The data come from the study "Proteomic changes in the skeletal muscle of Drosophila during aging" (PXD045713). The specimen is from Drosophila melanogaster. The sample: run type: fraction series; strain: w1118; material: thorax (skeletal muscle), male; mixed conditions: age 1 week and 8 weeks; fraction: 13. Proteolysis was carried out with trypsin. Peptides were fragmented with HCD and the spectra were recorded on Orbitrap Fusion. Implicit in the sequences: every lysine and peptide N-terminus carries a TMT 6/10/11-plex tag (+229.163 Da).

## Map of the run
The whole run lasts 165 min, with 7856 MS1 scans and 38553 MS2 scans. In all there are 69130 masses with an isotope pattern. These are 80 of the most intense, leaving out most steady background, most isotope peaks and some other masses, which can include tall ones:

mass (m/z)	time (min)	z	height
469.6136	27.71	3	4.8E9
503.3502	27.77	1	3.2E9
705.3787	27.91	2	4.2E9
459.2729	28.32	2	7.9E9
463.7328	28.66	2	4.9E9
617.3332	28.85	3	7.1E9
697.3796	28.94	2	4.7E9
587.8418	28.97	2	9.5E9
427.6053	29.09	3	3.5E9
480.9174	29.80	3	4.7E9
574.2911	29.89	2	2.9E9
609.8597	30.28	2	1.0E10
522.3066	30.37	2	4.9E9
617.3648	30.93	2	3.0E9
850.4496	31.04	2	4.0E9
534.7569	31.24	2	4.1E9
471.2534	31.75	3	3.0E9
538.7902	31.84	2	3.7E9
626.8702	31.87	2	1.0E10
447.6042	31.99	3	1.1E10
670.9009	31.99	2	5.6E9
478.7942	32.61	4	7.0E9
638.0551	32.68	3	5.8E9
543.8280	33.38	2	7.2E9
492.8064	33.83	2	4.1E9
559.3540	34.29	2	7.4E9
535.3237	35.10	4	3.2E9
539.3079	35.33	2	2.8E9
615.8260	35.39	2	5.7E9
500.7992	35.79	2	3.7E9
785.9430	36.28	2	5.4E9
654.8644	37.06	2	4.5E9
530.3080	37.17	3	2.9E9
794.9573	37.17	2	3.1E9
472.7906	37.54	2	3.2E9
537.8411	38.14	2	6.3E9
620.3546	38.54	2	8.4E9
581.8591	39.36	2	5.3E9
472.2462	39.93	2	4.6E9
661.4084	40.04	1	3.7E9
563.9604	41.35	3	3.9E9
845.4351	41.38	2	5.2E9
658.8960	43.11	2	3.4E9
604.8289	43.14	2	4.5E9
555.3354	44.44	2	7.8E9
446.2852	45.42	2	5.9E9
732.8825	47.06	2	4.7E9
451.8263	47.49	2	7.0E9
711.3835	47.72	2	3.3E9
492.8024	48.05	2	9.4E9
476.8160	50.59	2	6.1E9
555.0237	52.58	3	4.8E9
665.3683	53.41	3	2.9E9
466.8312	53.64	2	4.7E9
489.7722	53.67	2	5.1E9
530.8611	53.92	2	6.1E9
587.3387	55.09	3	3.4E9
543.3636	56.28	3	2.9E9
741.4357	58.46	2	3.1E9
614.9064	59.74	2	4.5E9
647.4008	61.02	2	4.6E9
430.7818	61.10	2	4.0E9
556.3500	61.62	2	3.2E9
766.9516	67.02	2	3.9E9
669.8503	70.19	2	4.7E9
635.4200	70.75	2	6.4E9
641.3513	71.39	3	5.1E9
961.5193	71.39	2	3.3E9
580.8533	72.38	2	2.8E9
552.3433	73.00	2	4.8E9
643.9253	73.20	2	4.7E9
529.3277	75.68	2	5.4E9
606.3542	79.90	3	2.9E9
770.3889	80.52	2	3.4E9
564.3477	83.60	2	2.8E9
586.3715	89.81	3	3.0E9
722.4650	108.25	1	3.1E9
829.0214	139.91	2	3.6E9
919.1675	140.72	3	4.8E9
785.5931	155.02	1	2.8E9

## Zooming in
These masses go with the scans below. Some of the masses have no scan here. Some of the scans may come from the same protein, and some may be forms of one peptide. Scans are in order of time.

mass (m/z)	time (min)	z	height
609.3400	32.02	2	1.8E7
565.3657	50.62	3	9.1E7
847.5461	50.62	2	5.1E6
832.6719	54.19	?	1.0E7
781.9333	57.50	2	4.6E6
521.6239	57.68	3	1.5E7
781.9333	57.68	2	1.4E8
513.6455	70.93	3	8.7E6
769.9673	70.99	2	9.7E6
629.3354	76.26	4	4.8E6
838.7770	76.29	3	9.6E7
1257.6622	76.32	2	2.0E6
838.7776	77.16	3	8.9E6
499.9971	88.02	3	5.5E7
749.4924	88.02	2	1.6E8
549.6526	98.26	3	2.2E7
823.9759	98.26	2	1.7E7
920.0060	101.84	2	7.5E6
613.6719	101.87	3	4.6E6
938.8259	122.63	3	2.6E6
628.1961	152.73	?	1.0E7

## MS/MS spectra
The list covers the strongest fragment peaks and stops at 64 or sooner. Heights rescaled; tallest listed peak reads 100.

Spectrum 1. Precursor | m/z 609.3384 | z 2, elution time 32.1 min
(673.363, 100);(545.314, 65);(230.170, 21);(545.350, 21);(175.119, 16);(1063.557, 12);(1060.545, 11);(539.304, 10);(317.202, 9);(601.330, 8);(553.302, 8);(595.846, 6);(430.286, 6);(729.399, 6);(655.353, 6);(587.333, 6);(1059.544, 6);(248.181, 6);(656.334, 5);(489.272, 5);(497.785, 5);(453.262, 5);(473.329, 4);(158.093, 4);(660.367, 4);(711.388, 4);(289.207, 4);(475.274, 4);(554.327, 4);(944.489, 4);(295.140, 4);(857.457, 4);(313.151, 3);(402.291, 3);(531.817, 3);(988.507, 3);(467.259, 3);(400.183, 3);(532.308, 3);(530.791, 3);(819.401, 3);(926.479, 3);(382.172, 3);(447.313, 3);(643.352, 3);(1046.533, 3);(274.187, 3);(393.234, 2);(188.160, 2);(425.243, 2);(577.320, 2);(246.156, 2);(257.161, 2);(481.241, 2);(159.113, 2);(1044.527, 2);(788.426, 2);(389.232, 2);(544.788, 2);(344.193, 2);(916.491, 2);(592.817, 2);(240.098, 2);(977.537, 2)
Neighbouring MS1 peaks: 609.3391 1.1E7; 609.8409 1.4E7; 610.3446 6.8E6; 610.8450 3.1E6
Best match: SLDPSQSVR (0.99)
Matched peaks:
| m/z | ion |
|---|---|
| 158.093 | y1-NH3 |
| 175.119 | y1 |
| 230.170 | whole tag |
| 257.161 | y2-NH3 |
| 274.187 | y2 |
| 289.207 | a1 |
| 295.140 | int(PSQ-H2O) |
| 313.151 | int(PSQ) |
| 317.202 | b1 |
| 344.193 | y3-NH3 |
| 400.183 | int(PSQS) |
| 402.291 | a2 |
| 430.286 | b2 |
| 545.314 | b3 |
| 655.353 | y6-H2O |
| 656.334 | y6-NH3 |
| 673.363 | y6 |
| 711.388 | b5-H2O |
| 729.399 | b5 |
| 857.457 | b6 |
| 916.491 | a7 |
| 926.479 | b7-H2O |
| 944.489 | b7 |

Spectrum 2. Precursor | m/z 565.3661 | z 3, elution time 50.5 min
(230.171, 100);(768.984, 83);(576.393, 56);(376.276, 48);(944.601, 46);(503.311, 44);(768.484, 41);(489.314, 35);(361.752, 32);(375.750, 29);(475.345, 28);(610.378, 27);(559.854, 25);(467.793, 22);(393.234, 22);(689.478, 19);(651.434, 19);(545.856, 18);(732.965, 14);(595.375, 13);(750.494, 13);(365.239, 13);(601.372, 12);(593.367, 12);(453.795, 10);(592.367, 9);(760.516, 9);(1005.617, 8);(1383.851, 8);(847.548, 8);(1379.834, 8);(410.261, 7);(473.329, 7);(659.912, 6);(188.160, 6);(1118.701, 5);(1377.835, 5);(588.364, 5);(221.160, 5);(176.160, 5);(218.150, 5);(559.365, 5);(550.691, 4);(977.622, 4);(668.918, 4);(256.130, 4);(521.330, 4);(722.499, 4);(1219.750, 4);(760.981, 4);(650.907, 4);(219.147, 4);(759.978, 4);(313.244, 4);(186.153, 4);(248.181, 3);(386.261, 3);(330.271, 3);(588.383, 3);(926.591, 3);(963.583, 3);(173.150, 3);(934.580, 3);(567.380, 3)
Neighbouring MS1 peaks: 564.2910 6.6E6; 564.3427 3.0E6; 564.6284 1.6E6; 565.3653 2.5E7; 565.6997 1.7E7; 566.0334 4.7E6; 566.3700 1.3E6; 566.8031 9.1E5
Best match: YKPSAITVK (0.99)
Matched peaks:
| m/z | ion |
|---|---|
| 230.171 | whole tag |
| 256.130 | int(PSA) |
| 365.239 | a1 |
| 375.750 | b2²⁺ |
| 376.276 | y1 |
| 393.234 | b1 |
| 467.793 | b4²⁺ |
| 475.345 | y2 |
| 503.311 | b5²⁺ |
| 559.365 | parent-H2O³⁺ |
| 559.854 | b6²⁺ |
| 576.393 | y3 |
| 601.372 | b7-H2O²⁺ |
| 610.378 | b7²⁺ |
| 650.907 | b8-H2O²⁺ |
| 651.434 | y8²⁺ |
| 659.912 | b8²⁺ |
| 689.478 | y4 |
| 722.499 | a2 |
| 750.494 | b2 |
| 760.516 | y5 |
| 847.548 | b3 |
| 926.591 | y7-H2O |
| 934.580 | b4 |
| 944.601 | y7 |
| 977.622 | a5 |
| 1005.617 | b5 |
| 1118.701 | b6 |
| 1219.750 | b7 |

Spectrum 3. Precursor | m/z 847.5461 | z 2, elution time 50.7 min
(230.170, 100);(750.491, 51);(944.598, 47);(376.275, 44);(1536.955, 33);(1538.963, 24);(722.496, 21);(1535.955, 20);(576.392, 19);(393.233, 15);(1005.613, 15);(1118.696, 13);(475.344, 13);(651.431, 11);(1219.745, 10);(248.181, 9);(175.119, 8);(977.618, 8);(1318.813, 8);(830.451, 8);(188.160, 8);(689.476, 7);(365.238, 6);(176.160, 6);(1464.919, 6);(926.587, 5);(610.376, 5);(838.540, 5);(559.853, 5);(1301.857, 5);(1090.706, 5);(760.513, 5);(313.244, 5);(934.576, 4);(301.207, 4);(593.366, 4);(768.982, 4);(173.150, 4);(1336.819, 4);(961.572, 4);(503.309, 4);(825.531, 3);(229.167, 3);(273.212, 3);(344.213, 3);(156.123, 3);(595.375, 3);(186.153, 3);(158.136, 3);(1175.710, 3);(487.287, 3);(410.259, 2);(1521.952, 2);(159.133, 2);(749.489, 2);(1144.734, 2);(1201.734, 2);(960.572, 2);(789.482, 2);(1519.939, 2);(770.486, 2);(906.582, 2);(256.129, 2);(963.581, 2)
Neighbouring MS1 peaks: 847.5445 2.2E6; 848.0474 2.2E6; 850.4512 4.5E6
Same neutral mass as scan 2, at another charge and at about the same time. Shared peaks include that scan's b7²⁺, y1, y2, y3, y4, y5, y7 and y8²⁺.
Best match: YKPSAITVK (0.99)
Matched peaks:
| m/z | ion |
|---|---|
| 230.170 | whole tag |
| 256.129 | int(PSA) |
| 365.238 | a1 |
| 376.275 | y1 |
| 393.233 | b1 |
| 475.344 | y2 |
| 503.309 | b5²⁺ |
| 559.853 | b6²⁺ |
| 576.392 | y3 |
| 610.376 | b7²⁺ |
| 651.431 | y8²⁺ |
| 689.476 | y4 |
| 722.496 | a2 |
| 750.491 | b2 |
| 760.513 | y5 |
| 838.540 | parent-H2O²⁺ |
| 906.582 | a4 |
| 926.587 | y7-H2O |
| 934.576 | b4 |
| 944.598 | y7 |
| 977.618 | a5 |
| 1005.613 | b5 |
| 1090.706 | a6 |
| 1118.696 | b6 |
| 1201.734 | b7-H2O |
| 1219.745 | b7 |
| 1301.857 | y8 |
| 1318.813 | b8 |

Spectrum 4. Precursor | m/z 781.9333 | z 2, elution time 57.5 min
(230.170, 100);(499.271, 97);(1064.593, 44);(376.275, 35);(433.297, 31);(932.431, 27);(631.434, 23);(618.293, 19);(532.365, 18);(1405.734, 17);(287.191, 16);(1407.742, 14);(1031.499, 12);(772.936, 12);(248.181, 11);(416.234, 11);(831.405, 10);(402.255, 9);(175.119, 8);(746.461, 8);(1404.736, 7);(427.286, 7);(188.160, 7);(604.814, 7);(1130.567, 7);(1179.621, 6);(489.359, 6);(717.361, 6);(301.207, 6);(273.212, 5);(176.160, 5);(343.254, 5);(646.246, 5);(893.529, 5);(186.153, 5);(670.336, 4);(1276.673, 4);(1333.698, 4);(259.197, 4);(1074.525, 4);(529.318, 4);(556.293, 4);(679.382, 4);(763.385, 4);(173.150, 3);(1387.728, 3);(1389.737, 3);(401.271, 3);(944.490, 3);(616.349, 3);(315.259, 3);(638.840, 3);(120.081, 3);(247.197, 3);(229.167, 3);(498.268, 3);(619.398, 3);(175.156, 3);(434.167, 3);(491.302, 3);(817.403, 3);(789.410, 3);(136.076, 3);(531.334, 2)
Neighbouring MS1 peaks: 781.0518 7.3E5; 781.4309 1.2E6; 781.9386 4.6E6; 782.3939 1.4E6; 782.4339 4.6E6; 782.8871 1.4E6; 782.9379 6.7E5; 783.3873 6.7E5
Best match: GPDGNFDVVGK (0.99)
Matched peaks:
| m/z | ion |
|---|---|
| 120.081 | immonium F |
| 230.170 | whole tag |
| 259.197 | a1 |
| 287.191 | b1 |
| 376.275 | y1 |
| 433.297 | y2 |
| 434.167 | int(DGNF) |
| 499.271 | b3 |
| 532.365 | y3 |
| 556.293 | b4 |
| 631.434 | y4 |
| 638.840 | y10²⁺ |
| 646.246 | int(PDGNFD) |
| 670.336 | b5 |
| 746.461 | y5 |
| 789.410 | a6 |
| 817.403 | b6 |
| 893.529 | y6 |
| 932.431 | b7 |
| 1031.499 | b8 |
| 1064.593 | y8 |
| 1130.567 | b9 |
| 1179.621 | y9 |
| 1276.673 | y10 |

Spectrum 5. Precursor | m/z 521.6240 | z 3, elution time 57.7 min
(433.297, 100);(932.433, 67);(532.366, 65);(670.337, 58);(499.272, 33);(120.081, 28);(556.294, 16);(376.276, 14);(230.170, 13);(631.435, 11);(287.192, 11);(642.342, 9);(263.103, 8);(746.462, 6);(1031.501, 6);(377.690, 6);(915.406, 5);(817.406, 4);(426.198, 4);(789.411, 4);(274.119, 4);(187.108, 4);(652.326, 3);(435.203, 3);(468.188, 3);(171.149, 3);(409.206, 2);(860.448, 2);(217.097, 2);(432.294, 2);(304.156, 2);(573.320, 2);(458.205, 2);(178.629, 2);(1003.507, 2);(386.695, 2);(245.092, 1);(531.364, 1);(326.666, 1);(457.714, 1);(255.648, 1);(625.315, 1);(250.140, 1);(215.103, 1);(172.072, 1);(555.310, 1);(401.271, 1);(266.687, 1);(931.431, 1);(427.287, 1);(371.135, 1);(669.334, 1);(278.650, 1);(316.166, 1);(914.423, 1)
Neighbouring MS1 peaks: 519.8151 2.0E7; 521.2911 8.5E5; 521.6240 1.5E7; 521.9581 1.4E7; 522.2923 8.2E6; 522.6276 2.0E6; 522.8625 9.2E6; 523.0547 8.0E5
Same neutral mass as scan 4, in a different charge state and at about the same time. Shared peaks include scan 4's b6, b7, b8, y1, y2, y3, y4 and y5.
Best match: GPDGNFDVVGK (0.99)
Matched peaks:
| m/z | ion |
|---|---|
| 120.081 | immonium F |
| 172.072 | int(GN) |
| 187.108 | int(DV-CO) |
| 215.103 | int(DV) |
| 230.170 | whole tag |
| 263.103 | int(FD) |
| 266.687 | y3²⁺ |
| 287.192 | b1 |
| 376.276 | y1 |
| 433.297 | y2 |
| 499.272 | b3 |
| 532.366 | y3 |
| 556.294 | b4 |
| 631.435 | y4 |
| 642.342 | a5 |
| 652.326 | b5-H2O |
| 670.337 | b5 |
| 746.462 | y5 |
| 789.411 | a6 |
| 817.406 | b6 |
| 914.423 | b7-H2O |
| 915.406 | b7-NH3 |
| 932.433 | b7 |
| 1003.507 | a8 |
| 1031.501 | b8 |

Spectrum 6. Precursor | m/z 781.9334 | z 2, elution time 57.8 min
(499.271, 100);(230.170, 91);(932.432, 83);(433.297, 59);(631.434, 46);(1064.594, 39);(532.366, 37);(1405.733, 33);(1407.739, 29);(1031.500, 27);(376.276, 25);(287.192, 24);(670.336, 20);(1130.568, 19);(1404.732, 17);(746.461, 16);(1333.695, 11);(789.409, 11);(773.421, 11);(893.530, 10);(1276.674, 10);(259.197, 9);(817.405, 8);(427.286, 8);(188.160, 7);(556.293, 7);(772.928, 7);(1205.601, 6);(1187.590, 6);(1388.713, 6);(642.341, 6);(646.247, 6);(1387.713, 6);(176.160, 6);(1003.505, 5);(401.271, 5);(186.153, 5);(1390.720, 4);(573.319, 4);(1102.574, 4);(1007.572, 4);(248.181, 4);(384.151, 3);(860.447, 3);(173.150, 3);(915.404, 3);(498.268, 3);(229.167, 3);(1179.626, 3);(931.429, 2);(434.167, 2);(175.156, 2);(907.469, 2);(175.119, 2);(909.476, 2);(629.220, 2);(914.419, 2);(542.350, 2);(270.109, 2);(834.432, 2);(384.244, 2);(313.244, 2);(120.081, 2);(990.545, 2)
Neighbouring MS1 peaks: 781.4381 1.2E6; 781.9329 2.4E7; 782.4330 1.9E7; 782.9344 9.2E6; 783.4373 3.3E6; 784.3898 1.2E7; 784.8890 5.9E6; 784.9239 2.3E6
Same precursor as scan 4 and at about the same time. Recurring here: scan 4's y2, y3, y4, y5, y6, y8, y9 and y10.
Best match: GPDGNFDVVGK (0.99)
Matched peaks:
| m/z | ion |
|---|---|
| 120.081 | immonium F |
| 230.170 | whole tag |
| 259.197 | a1 |
| 270.109 | int(PDG) |
| 287.192 | b1 |
| 376.276 | y1 |
| 384.151 | int(PDGN) |
| 384.244 | b2 |
| 433.297 | y2 |
| 434.167 | int(DGNF) |
| 499.271 | b3 |
| 532.366 | y3 |
| 556.293 | b4 |
| 631.434 | y4 |
| 642.341 | a5 |
| 646.247 | int(PDGNFD) |
| 670.336 | b5 |
| 746.461 | y5 |
| 772.928 | parent-H2O²⁺ |
| 773.421 | parent-NH3²⁺ |
| 789.409 | a6 |
| 817.405 | b6 |
| 893.530 | y6 |
| 914.419 | b7-H2O |
| 915.404 | b7-NH3 |
| 932.432 | b7 |
| 990.545 | y7-NH3 |
| 1003.505 | a8 |
| 1007.572 | y7 |
| 1031.500 | b8 |
| 1064.594 | y8 |
| 1102.574 | a9 |
| 1130.568 | b9 |
| 1179.626 | y9 |
| 1187.590 | b10 |
| 1276.674 | y10 |

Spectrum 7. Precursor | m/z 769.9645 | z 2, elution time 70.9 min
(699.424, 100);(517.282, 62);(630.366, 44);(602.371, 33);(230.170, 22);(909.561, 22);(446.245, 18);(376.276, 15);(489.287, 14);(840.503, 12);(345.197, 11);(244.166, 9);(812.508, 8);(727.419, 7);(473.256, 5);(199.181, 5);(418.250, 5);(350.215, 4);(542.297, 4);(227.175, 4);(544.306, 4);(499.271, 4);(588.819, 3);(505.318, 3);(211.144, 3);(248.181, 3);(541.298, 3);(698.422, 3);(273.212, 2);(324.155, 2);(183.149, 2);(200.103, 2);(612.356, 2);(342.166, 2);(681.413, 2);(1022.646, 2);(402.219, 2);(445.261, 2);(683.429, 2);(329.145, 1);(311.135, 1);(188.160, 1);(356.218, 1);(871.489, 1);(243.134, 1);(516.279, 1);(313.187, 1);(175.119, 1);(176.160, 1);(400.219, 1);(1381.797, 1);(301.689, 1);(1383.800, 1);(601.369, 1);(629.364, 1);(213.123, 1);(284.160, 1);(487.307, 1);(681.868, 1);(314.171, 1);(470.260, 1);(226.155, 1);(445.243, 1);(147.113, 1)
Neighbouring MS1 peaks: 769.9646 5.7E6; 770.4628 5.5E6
Best match: DTAIPLPPEK (0.99)
Matched peaks:
| m/z | ion |
|---|---|
| 183.149 | int(IP-CO) |
| 211.144 | int(IP) |
| 230.170 | whole tag |
| 324.155 | int(PPE) |
| 345.197 | b1 |
| 376.276 | y1 |
| 418.250 | a2 |
| 446.245 | b2 |
| 487.307 | y2-H2O |
| 489.287 | a3 |
| 499.271 | b3-H2O |
| 505.318 | y2 |
| 517.282 | b3 |
| 602.371 | y3 |
| 612.356 | b4-H2O |
| 630.366 | b4 |
| 681.413 | y4-H2O |
| 699.424 | y4 |
| 727.419 | b5 |
| 812.508 | y5 |
| 840.503 | b6 |
| 909.561 | y6 |
| 1022.646 | y7 |

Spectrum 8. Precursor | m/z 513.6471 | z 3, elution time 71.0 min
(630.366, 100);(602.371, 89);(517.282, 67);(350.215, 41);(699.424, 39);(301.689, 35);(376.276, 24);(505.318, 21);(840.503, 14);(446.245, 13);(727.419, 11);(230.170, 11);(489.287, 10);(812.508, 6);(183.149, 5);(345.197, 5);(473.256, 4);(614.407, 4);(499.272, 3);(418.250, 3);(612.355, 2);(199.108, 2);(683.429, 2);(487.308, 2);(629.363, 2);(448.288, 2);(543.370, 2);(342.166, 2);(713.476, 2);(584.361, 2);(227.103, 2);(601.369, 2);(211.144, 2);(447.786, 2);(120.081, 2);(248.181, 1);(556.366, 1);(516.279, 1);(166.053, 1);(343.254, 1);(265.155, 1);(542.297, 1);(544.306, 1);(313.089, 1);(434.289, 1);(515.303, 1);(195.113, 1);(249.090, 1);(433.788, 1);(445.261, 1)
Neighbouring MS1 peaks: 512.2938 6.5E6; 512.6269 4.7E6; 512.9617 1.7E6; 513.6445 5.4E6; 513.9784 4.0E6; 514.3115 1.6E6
Same neutral mass as scan 7, in a different charge state and at about the same time. Shared peaks include that scan's b4, b5, b6, y1, y2, y3, y4 and y5.
Best match: DTAIPLPPEK (0.99)
Matched peaks:
| m/z | ion |
|---|---|
| 183.149 | int(IP-CO) |
| 195.113 | int(PP) |
| 199.108 | int(PE-CO) |
| 211.144 | int(IP) |
| 227.103 | int(PE) |
| 230.170 | whole tag |
| 301.689 | y3²⁺ |
| 345.197 | b1 |
| 350.215 | y4²⁺ |
| 376.276 | y1 |
| 418.250 | a2 |
| 446.245 | b2 |
| 487.308 | y2-H2O |
| 489.287 | a3 |
| 499.272 | b3-H2O |
| 505.318 | y2 |
| 517.282 | b3 |
| 584.361 | y3-H2O |
| 602.371 | y3 |
| 612.355 | b4-H2O |
| 630.366 | b4 |
| 699.424 | y4 |
| 727.419 | b5 |
| 812.508 | y5 |
| 840.503 | b6 |

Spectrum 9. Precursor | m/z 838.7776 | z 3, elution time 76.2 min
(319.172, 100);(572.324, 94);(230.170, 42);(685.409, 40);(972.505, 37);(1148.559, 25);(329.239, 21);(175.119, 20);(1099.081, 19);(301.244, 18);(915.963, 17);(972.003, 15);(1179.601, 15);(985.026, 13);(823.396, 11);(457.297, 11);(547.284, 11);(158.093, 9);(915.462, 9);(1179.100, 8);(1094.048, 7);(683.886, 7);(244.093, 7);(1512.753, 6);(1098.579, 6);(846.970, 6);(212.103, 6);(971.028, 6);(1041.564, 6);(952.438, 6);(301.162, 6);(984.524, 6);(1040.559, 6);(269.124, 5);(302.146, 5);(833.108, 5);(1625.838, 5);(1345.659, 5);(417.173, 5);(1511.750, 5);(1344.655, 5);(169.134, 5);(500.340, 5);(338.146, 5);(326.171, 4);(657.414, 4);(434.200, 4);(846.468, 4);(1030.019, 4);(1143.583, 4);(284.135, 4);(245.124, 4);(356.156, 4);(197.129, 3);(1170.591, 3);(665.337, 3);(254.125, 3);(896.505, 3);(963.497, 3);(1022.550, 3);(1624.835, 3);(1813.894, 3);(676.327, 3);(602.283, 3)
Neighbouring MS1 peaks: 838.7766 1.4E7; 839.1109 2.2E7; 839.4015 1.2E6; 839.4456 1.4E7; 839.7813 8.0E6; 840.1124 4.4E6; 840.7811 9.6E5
Best match: VQDIPNGSIGRPVEFEIDGSR (0.99)
Matched peaks:
| m/z | ion |
|---|---|
| 158.093 | y1-NH3 |
| 169.134 | int(PV-CO) |
| 175.119 | y1 |
| 197.129 | int(PV) |
| 212.103 | int(PN) |
| 230.170 | whole tag |
| 244.093 | int(QD) |
| 245.124 | y2-NH3 |
| 269.124 | int(PNG) |
| 301.162 | y3-H2O |
| 301.244 | a1 |
| 302.146 | y3-NH3 |
| 319.172 | y3 |
| 326.171 | int(DIP) |
| 329.239 | b1 |
| 356.156 | int(PNGS) |
| 417.173 | y4-NH3 |
| 434.200 | y4 |
| 457.297 | b2 |
| 547.284 | y5 |
| 572.324 | b3 |
| 602.283 | int(PVEFE) |
| 657.414 | a4 |
| 676.327 | y6 |
| 683.886 | b11²⁺ |
| 685.409 | b4 |
| 823.396 | y7 |
| 833.108 | parent-NH3³⁺ |
| 846.468 | b14²⁺ |
| 846.970 | b14²⁺+i |
| 896.505 | b6 |
| 915.462 | y17²⁺ |
| 915.963 | y17²⁺+i |
| 952.438 | y8 |
| 963.497 | y18-NH3²⁺ |
| 972.003 | y18²⁺ |
| 984.524 | b16²⁺ |
| 985.026 | b16²⁺+i |
| 1022.550 | b8-H2O |
| 1040.559 | b8 |
| 1041.564 | b8+i |
| 1098.579 | b18²⁺ |
| 1148.559 | y10 |
| 1344.655 | y12-NH3 |
| 1345.659 | y12-NH3+i |

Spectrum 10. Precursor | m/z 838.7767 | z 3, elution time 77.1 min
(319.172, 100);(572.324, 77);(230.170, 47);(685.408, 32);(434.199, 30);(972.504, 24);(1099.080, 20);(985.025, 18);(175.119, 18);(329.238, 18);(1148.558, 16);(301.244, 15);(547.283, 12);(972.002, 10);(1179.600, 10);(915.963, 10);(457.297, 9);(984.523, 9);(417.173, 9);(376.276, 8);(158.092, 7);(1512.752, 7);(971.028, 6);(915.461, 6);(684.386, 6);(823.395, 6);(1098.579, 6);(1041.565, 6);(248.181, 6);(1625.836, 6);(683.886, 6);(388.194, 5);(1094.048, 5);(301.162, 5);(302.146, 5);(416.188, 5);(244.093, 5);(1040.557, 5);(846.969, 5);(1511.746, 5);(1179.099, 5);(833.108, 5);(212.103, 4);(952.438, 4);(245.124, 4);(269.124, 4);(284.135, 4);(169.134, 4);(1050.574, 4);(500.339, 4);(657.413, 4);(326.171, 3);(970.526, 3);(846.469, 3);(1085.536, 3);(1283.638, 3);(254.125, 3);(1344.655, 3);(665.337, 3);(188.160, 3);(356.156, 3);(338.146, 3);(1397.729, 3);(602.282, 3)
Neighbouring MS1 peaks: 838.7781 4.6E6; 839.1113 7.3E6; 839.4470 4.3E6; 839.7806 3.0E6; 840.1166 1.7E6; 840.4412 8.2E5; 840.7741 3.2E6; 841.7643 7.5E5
The same precursor as scan 9. Shared peaks include that scan's y3, y4, y5, y7, y8, y10, y17²⁺ and y18²⁺.
Best match: VQDIPNGSIGRPVEFEIDGSR (0.99)
Matched peaks:
| m/z | ion |
|---|---|
| 158.092 | y1-NH3 |
| 175.119 | y1 |
| 212.103 | int(PN) |
| 230.170 | whole tag |
| 244.093 | int(QD) |
| 245.124 | y2-NH3 |
| 269.124 | int(PNG) |
| 301.162 | y3-H2O |
| 301.244 | a1 |
| 302.146 | y3-NH3 |
| 319.172 | y3 |
| 326.171 | int(DIP) |
| 329.238 | b1 |
| 356.156 | int(PNGS) |
| 416.188 | y4-H2O |
| 417.173 | y4-NH3 |
| 434.199 | y4 |
| 457.297 | b2 |
| 547.283 | y5 |
| 572.324 | b3 |
| 602.282 | int(PVEFE) |
| 657.413 | a4 |
| 683.886 | b11²⁺ |
| 684.386 | b11²⁺+i |
| 685.408 | b4 |
| 823.395 | y7 |
| 833.108 | parent-NH3³⁺ |
| 846.469 | b14²⁺ |
| 846.969 | b14²⁺+i |
| 915.461 | y17²⁺ |
| 915.963 | y17²⁺+i |
| 952.438 | y8 |
| 972.002 | y18²⁺ |
| 972.504 | y18²⁺+i |
| 984.523 | b16²⁺ |
| 985.025 | b16²⁺+i |
| 1040.557 | b8 |
| 1041.565 | b8+i |
| 1098.579 | b18²⁺ |
| 1148.558 | y10 |
| 1344.655 | y12-NH3 |

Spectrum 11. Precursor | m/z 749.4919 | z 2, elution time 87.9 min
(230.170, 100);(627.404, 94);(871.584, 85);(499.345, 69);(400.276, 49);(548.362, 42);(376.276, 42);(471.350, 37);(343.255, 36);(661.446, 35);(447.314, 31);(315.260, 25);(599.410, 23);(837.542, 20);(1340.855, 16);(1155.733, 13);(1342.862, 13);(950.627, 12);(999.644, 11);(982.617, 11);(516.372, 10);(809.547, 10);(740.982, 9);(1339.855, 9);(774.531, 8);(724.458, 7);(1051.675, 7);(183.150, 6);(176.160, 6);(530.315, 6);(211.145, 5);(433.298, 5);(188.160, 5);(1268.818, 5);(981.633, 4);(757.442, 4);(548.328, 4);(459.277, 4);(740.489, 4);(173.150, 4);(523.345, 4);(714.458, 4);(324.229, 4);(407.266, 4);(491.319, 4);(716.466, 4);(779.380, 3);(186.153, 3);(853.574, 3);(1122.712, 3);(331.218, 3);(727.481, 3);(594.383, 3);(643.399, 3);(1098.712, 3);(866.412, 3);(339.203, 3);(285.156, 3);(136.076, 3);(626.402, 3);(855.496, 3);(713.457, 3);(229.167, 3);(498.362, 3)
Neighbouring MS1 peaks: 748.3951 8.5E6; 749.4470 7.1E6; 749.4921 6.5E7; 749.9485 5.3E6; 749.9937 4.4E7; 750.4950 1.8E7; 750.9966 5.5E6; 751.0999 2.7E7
Best match: LGVQPILTAK (0.99)
Matched peaks:
| m/z | ion |
|---|---|
| 183.150 | int(PI-CO) |
| 211.145 | int(PI) |
| 230.170 | whole tag |
| 285.156 | int(GVQ) |
| 315.260 | a1 |
| 324.229 | int(PIL) |
| 339.203 | int(QPI) |
| 343.255 | b1 |
| 376.276 | y1 |
| 400.276 | b2 |
| 447.314 | y2 |
| 471.350 | a3 |
| 491.319 | y7-H2O²⁺ |
| 499.345 | b3 |
| 548.362 | y3 |
| 599.410 | a4 |
| 627.404 | b4 |
| 661.446 | y4 |
| 724.458 | b5 |
| 740.489 | parent-H2O²⁺ |
| 740.982 | parent-NH3²⁺ |
| 774.531 | y5 |
| 809.547 | a6 |
| 837.542 | b6 |
| 853.574 | y6-H2O |
| 871.584 | y6 |
| 950.627 | b7 |
| 981.633 | y7-H2O |
| 982.617 | y7-NH3 |
| 999.644 | y7 |
| 1051.675 | b8 |
| 1098.712 | y8 |
| 1122.712 | b9 |
| 1155.733 | y9 |

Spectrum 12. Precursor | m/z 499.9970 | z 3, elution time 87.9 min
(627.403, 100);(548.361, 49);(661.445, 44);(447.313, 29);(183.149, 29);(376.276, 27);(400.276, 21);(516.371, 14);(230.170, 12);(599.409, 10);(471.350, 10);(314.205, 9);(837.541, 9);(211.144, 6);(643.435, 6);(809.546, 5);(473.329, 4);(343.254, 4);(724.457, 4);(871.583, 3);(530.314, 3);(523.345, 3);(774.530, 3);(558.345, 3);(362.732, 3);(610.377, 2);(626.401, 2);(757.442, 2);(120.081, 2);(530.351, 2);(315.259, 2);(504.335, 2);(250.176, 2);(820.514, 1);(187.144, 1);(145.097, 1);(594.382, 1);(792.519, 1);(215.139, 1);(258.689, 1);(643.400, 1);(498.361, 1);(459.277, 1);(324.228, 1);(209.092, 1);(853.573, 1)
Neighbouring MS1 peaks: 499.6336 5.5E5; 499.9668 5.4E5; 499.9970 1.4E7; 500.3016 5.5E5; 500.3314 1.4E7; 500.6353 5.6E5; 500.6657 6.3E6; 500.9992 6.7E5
Same neutral mass as scan 11, at another charge and at about the same time. Recurring here: that scan's b5, b6, y1, y2, y3, y4, y5 and y6.
Best match: LGVQPILTAK (0.99)
Matched peaks:
| m/z | ion |
|---|---|
| 183.149 | int(PI-CO) |
| 187.144 | int(LT-CO) |
| 211.144 | int(PI) |
| 215.139 | int(LT) |
| 230.170 | whole tag |
| 315.259 | a1 |
| 324.228 | int(PIL) |
| 343.254 | b1 |
| 376.276 | y1 |
| 400.276 | b2 |
| 447.313 | y2 |
| 471.350 | a3 |
| 530.351 | y3-H2O |
| 548.361 | y3 |
| 599.409 | a4 |
| 610.377 | b4-NH3 |
| 627.403 | b4 |
| 643.435 | y4-H2O |
| 661.445 | y4 |
| 724.457 | b5 |
| 774.530 | y5 |
| 809.546 | a6 |
| 820.514 | b6-NH3 |
| 837.541 | b6 |
| 853.573 | y6-H2O |
| 871.583 | y6 |

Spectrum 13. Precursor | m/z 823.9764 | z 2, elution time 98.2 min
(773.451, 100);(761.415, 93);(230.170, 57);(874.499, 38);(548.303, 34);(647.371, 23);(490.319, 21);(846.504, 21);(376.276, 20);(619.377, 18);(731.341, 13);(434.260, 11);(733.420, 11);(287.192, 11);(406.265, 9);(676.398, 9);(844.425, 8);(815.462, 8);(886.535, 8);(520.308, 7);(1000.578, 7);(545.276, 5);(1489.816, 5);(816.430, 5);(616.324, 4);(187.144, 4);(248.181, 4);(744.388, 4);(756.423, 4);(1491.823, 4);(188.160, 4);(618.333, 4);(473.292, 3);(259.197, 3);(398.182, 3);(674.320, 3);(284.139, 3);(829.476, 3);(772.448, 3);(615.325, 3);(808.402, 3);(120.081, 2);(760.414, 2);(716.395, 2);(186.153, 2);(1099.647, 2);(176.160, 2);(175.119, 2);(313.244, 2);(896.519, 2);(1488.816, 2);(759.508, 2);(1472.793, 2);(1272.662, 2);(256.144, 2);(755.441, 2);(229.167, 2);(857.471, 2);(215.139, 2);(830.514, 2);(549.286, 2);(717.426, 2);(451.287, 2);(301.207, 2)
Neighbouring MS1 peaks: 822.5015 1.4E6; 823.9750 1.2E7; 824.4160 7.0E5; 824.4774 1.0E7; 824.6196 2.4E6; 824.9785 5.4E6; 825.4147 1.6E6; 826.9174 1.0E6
Best match: GFNVNIPWNK (0.99)
Matched peaks:
| m/z | ion |
|---|---|
| 120.081 | immonium F |
| 230.170 | whole tag |
| 256.144 | int(PW-CO) |
| 259.197 | a1 |
| 284.139 | int(PW) |
| 287.192 | b1 |
| 376.276 | y1 |
| 398.182 | int(PWN) |
| 406.265 | a2 |
| 434.260 | b2 |
| 473.292 | y2-NH3 |
| 490.319 | y2 |
| 520.308 | a3 |
| 548.303 | b3 |
| 619.377 | a4 |
| 647.371 | b4 |
| 676.398 | y3 |
| 733.420 | a5 |
| 744.388 | b5-NH3 |
| 755.441 | y4-H2O |
| 756.423 | y4-NH3 |
| 761.415 | b5 |
| 773.451 | y4 |
| 815.462 | parent-NH3²⁺ |
| 846.504 | a6 |
| 857.471 | b6-NH3 |
| 874.499 | b6 |
| 886.535 | y5 |
| 1000.578 | y6 |
| 1099.647 | y7 |

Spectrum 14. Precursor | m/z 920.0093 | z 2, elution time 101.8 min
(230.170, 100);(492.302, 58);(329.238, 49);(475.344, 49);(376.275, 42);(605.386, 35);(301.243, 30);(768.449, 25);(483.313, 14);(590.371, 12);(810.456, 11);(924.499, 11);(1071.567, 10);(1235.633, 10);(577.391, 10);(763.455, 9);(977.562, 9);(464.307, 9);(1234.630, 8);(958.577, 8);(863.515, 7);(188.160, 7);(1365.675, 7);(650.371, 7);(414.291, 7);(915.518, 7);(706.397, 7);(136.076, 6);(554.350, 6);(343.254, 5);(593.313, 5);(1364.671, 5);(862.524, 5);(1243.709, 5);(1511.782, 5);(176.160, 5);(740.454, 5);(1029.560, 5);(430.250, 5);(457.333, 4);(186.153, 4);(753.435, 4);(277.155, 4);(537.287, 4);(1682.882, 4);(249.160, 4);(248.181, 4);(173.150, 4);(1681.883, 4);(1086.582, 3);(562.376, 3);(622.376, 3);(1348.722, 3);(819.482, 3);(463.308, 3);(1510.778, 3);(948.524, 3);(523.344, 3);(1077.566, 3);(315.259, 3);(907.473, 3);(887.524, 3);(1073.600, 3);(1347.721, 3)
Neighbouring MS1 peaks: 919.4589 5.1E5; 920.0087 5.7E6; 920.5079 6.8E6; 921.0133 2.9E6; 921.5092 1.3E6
Best match: VYIYFNGYDVK (0.99)
Matched peaks:
| m/z | ion |
|---|---|
| 136.076 | immonium Y |
| 230.170 | whole tag |
| 249.160 | int(YI-CO) |
| 277.155 | int(YI) |
| 301.243 | a1 |
| 329.238 | b1 |
| 376.275 | y1 |
| 457.333 | y2-H2O |
| 464.307 | a2 |
| 475.344 | y2 |
| 492.302 | b2 |
| 577.391 | a3 |
| 590.371 | y3 |
| 605.386 | b3 |
| 740.454 | a4 |
| 753.435 | y4 |
| 768.449 | b4 |
| 810.456 | y5 |
| 887.524 | a5 |
| 907.473 | y6-NH3 |
| 915.518 | b5 |
| 924.499 | y6 |
| 1029.560 | b6 |
| 1071.567 | y7 |
| 1086.582 | b7 |
| 1234.630 | y8 |
| 1235.633 | y8+i |
| 1347.721 | y9 |
| 1348.722 | y9+i |
| 1364.671 | b9 |
| 1365.675 | b9+i |
| 1510.778 | y10 |
| 1511.782 | y10+i |

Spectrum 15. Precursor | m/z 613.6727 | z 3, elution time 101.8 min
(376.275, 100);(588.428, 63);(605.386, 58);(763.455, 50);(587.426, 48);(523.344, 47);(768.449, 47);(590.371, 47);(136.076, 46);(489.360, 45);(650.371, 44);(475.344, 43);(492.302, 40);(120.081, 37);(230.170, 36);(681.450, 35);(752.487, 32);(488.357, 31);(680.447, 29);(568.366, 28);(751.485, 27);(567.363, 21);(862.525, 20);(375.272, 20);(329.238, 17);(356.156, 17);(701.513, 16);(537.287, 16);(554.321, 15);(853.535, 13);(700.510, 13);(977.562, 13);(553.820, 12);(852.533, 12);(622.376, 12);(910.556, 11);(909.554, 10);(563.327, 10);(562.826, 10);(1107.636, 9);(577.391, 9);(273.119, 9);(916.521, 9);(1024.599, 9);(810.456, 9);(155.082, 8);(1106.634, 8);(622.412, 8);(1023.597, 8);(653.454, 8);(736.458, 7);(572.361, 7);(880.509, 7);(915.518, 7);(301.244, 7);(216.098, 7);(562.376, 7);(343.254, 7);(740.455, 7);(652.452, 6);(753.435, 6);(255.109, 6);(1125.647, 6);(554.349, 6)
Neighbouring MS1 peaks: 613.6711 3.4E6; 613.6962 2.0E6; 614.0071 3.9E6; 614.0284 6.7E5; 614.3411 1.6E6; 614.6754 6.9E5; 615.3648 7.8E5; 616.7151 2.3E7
Same neutral mass as scan 14, at another charge and at about the same time. Shared peaks include that scan's b3, b4, b5, y1, y2, y3, y4 and y5.
Best match: VYIYFNGYDVK (0.99)
Matched peaks:
| m/z | ion |
|---|---|
| 120.081 | immonium F |
| 136.076 | immonium Y |
| 230.170 | whole tag |
| 301.244 | a1 |
| 329.238 | b1 |
| 376.275 | y1 |
| 475.344 | y2 |
| 492.302 | b2 |
| 572.361 | y3-H2O |
| 577.391 | a3 |
| 590.371 | y3 |
| 605.386 | b3 |
| 740.455 | a4 |
| 753.435 | y4 |
| 768.449 | b4 |
| 810.456 | y5 |
| 915.518 | b5 |

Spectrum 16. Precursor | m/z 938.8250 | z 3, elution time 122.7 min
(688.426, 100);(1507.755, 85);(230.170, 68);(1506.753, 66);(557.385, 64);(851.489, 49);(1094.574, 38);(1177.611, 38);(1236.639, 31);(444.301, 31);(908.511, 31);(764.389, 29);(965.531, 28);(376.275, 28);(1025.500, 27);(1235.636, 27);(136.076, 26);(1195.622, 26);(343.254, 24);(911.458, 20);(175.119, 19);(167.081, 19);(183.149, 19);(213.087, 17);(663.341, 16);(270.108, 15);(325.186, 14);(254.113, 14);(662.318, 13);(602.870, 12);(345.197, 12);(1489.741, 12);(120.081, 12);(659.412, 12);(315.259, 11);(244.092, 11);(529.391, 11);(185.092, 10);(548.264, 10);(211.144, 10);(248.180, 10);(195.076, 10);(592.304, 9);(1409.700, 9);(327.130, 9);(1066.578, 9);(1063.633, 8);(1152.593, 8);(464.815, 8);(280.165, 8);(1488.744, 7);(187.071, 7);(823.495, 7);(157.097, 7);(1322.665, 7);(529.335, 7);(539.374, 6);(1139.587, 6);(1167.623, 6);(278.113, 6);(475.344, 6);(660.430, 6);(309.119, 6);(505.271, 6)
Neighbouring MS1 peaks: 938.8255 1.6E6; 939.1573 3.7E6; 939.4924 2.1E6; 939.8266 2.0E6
Best match: LTLMYGGETIPSSPLNFTASSSGVR (0.99)
Matched peaks:
| m/z | ion |
|---|---|
| 120.081 | immonium F |
| 136.076 | immonium Y |
| 157.097 | int(GV) |
| 167.081 | int(PS-H2O) |
| 175.119 | y1 |
| 183.149 | int(IP-CO) |
| 185.092 | int(PS) |
| 187.071 | int(GE) |
| 211.144 | int(IP) |
| 230.170 | whole tag |
| 244.092 | int(GGE) |
| 278.113 | int(YGG) |
| 315.259 | a1 |
| 325.186 | int(PLN) |
| 343.254 | b1 |
| 444.301 | b2 |
| 505.271 | y5 |
| 529.391 | a3 |
| 539.374 | b3-H2O |
| 557.385 | b3 |
| 592.304 | y6 |
| 660.430 | a4 |
| 663.341 | y7 |
| 688.426 | b4 |
| 764.389 | y8 |
| 823.495 | a5 |
| 851.489 | b5 |
| 908.511 | b6 |
| 911.458 | y9 |
| 965.531 | b7 |
| 1025.500 | y10 |
| 1066.578 | a8 |
| 1094.574 | b8 |
| 1167.623 | a9 |
| 1177.611 | b9-H2O |
| 1195.622 | b9 |
| 1235.636 | y12 |
| 1236.639 | y12+i |
| 1322.665 | y13 |
| 1409.700 | y14 |
| 1488.744 | y15-H2O |
| 1489.741 | y15-H2O+i |
| 1506.753 | y15 |
| 1507.755 | y15+i |

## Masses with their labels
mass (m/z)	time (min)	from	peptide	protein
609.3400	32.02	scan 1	SLDPSQSVR	jbug
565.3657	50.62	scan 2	YKPSAITVK	jbug
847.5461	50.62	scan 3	YKPSAITVK	jbug
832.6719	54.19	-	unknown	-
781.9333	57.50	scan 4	GPDGNFDVVGK	HDAC6
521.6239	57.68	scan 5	GPDGNFDVVGK	HDAC6
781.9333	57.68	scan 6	GPDGNFDVVGK	HDAC6
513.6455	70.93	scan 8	DTAIPLPPEK	HDAC6
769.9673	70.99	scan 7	DTAIPLPPEK	HDAC6
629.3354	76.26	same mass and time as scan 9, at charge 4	VQDIPNGSIGRPVEFEIDGSR	jbug
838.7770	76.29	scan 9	VQDIPNGSIGRPVEFEIDGSR	jbug
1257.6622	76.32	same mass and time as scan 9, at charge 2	VQDIPNGSIGRPVEFEIDGSR	jbug
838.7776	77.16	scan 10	VQDIPNGSIGRPVEFEIDGSR	jbug
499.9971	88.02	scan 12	LGVQPILTAK	jbug
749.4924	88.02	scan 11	LGVQPILTAK	jbug
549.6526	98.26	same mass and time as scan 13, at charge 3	GFNVNIPWNK	HDAC6
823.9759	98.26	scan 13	GFNVNIPWNK	HDAC6
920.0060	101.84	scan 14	VYIYFNGYDVK	jbug
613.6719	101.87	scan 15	VYIYFNGYDVK	jbug
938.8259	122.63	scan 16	LTLMYGGETIPSSPLNFTASSSGVR	jbug
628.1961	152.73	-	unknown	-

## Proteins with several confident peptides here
- Scans 1, 2, 3, 9, 10, 11, 12, 14, 15 and 16: 6 peptides of Jitterbug, isoform N (jbug, A0A0B4KFF9). These scans cover residues 220-228, 343-352, 629-639, 1055-1063, 1124-1144 and 2446-2470 of its 2990 residues.
- Scans 4, 5, 6, 7, 8 and 13: 3 peptides of Protein deacetylase HDAC6 (HDAC6, M9PJN5). These scans cover residues 501-510, 735-745 and 750-759 of its 1179 residues.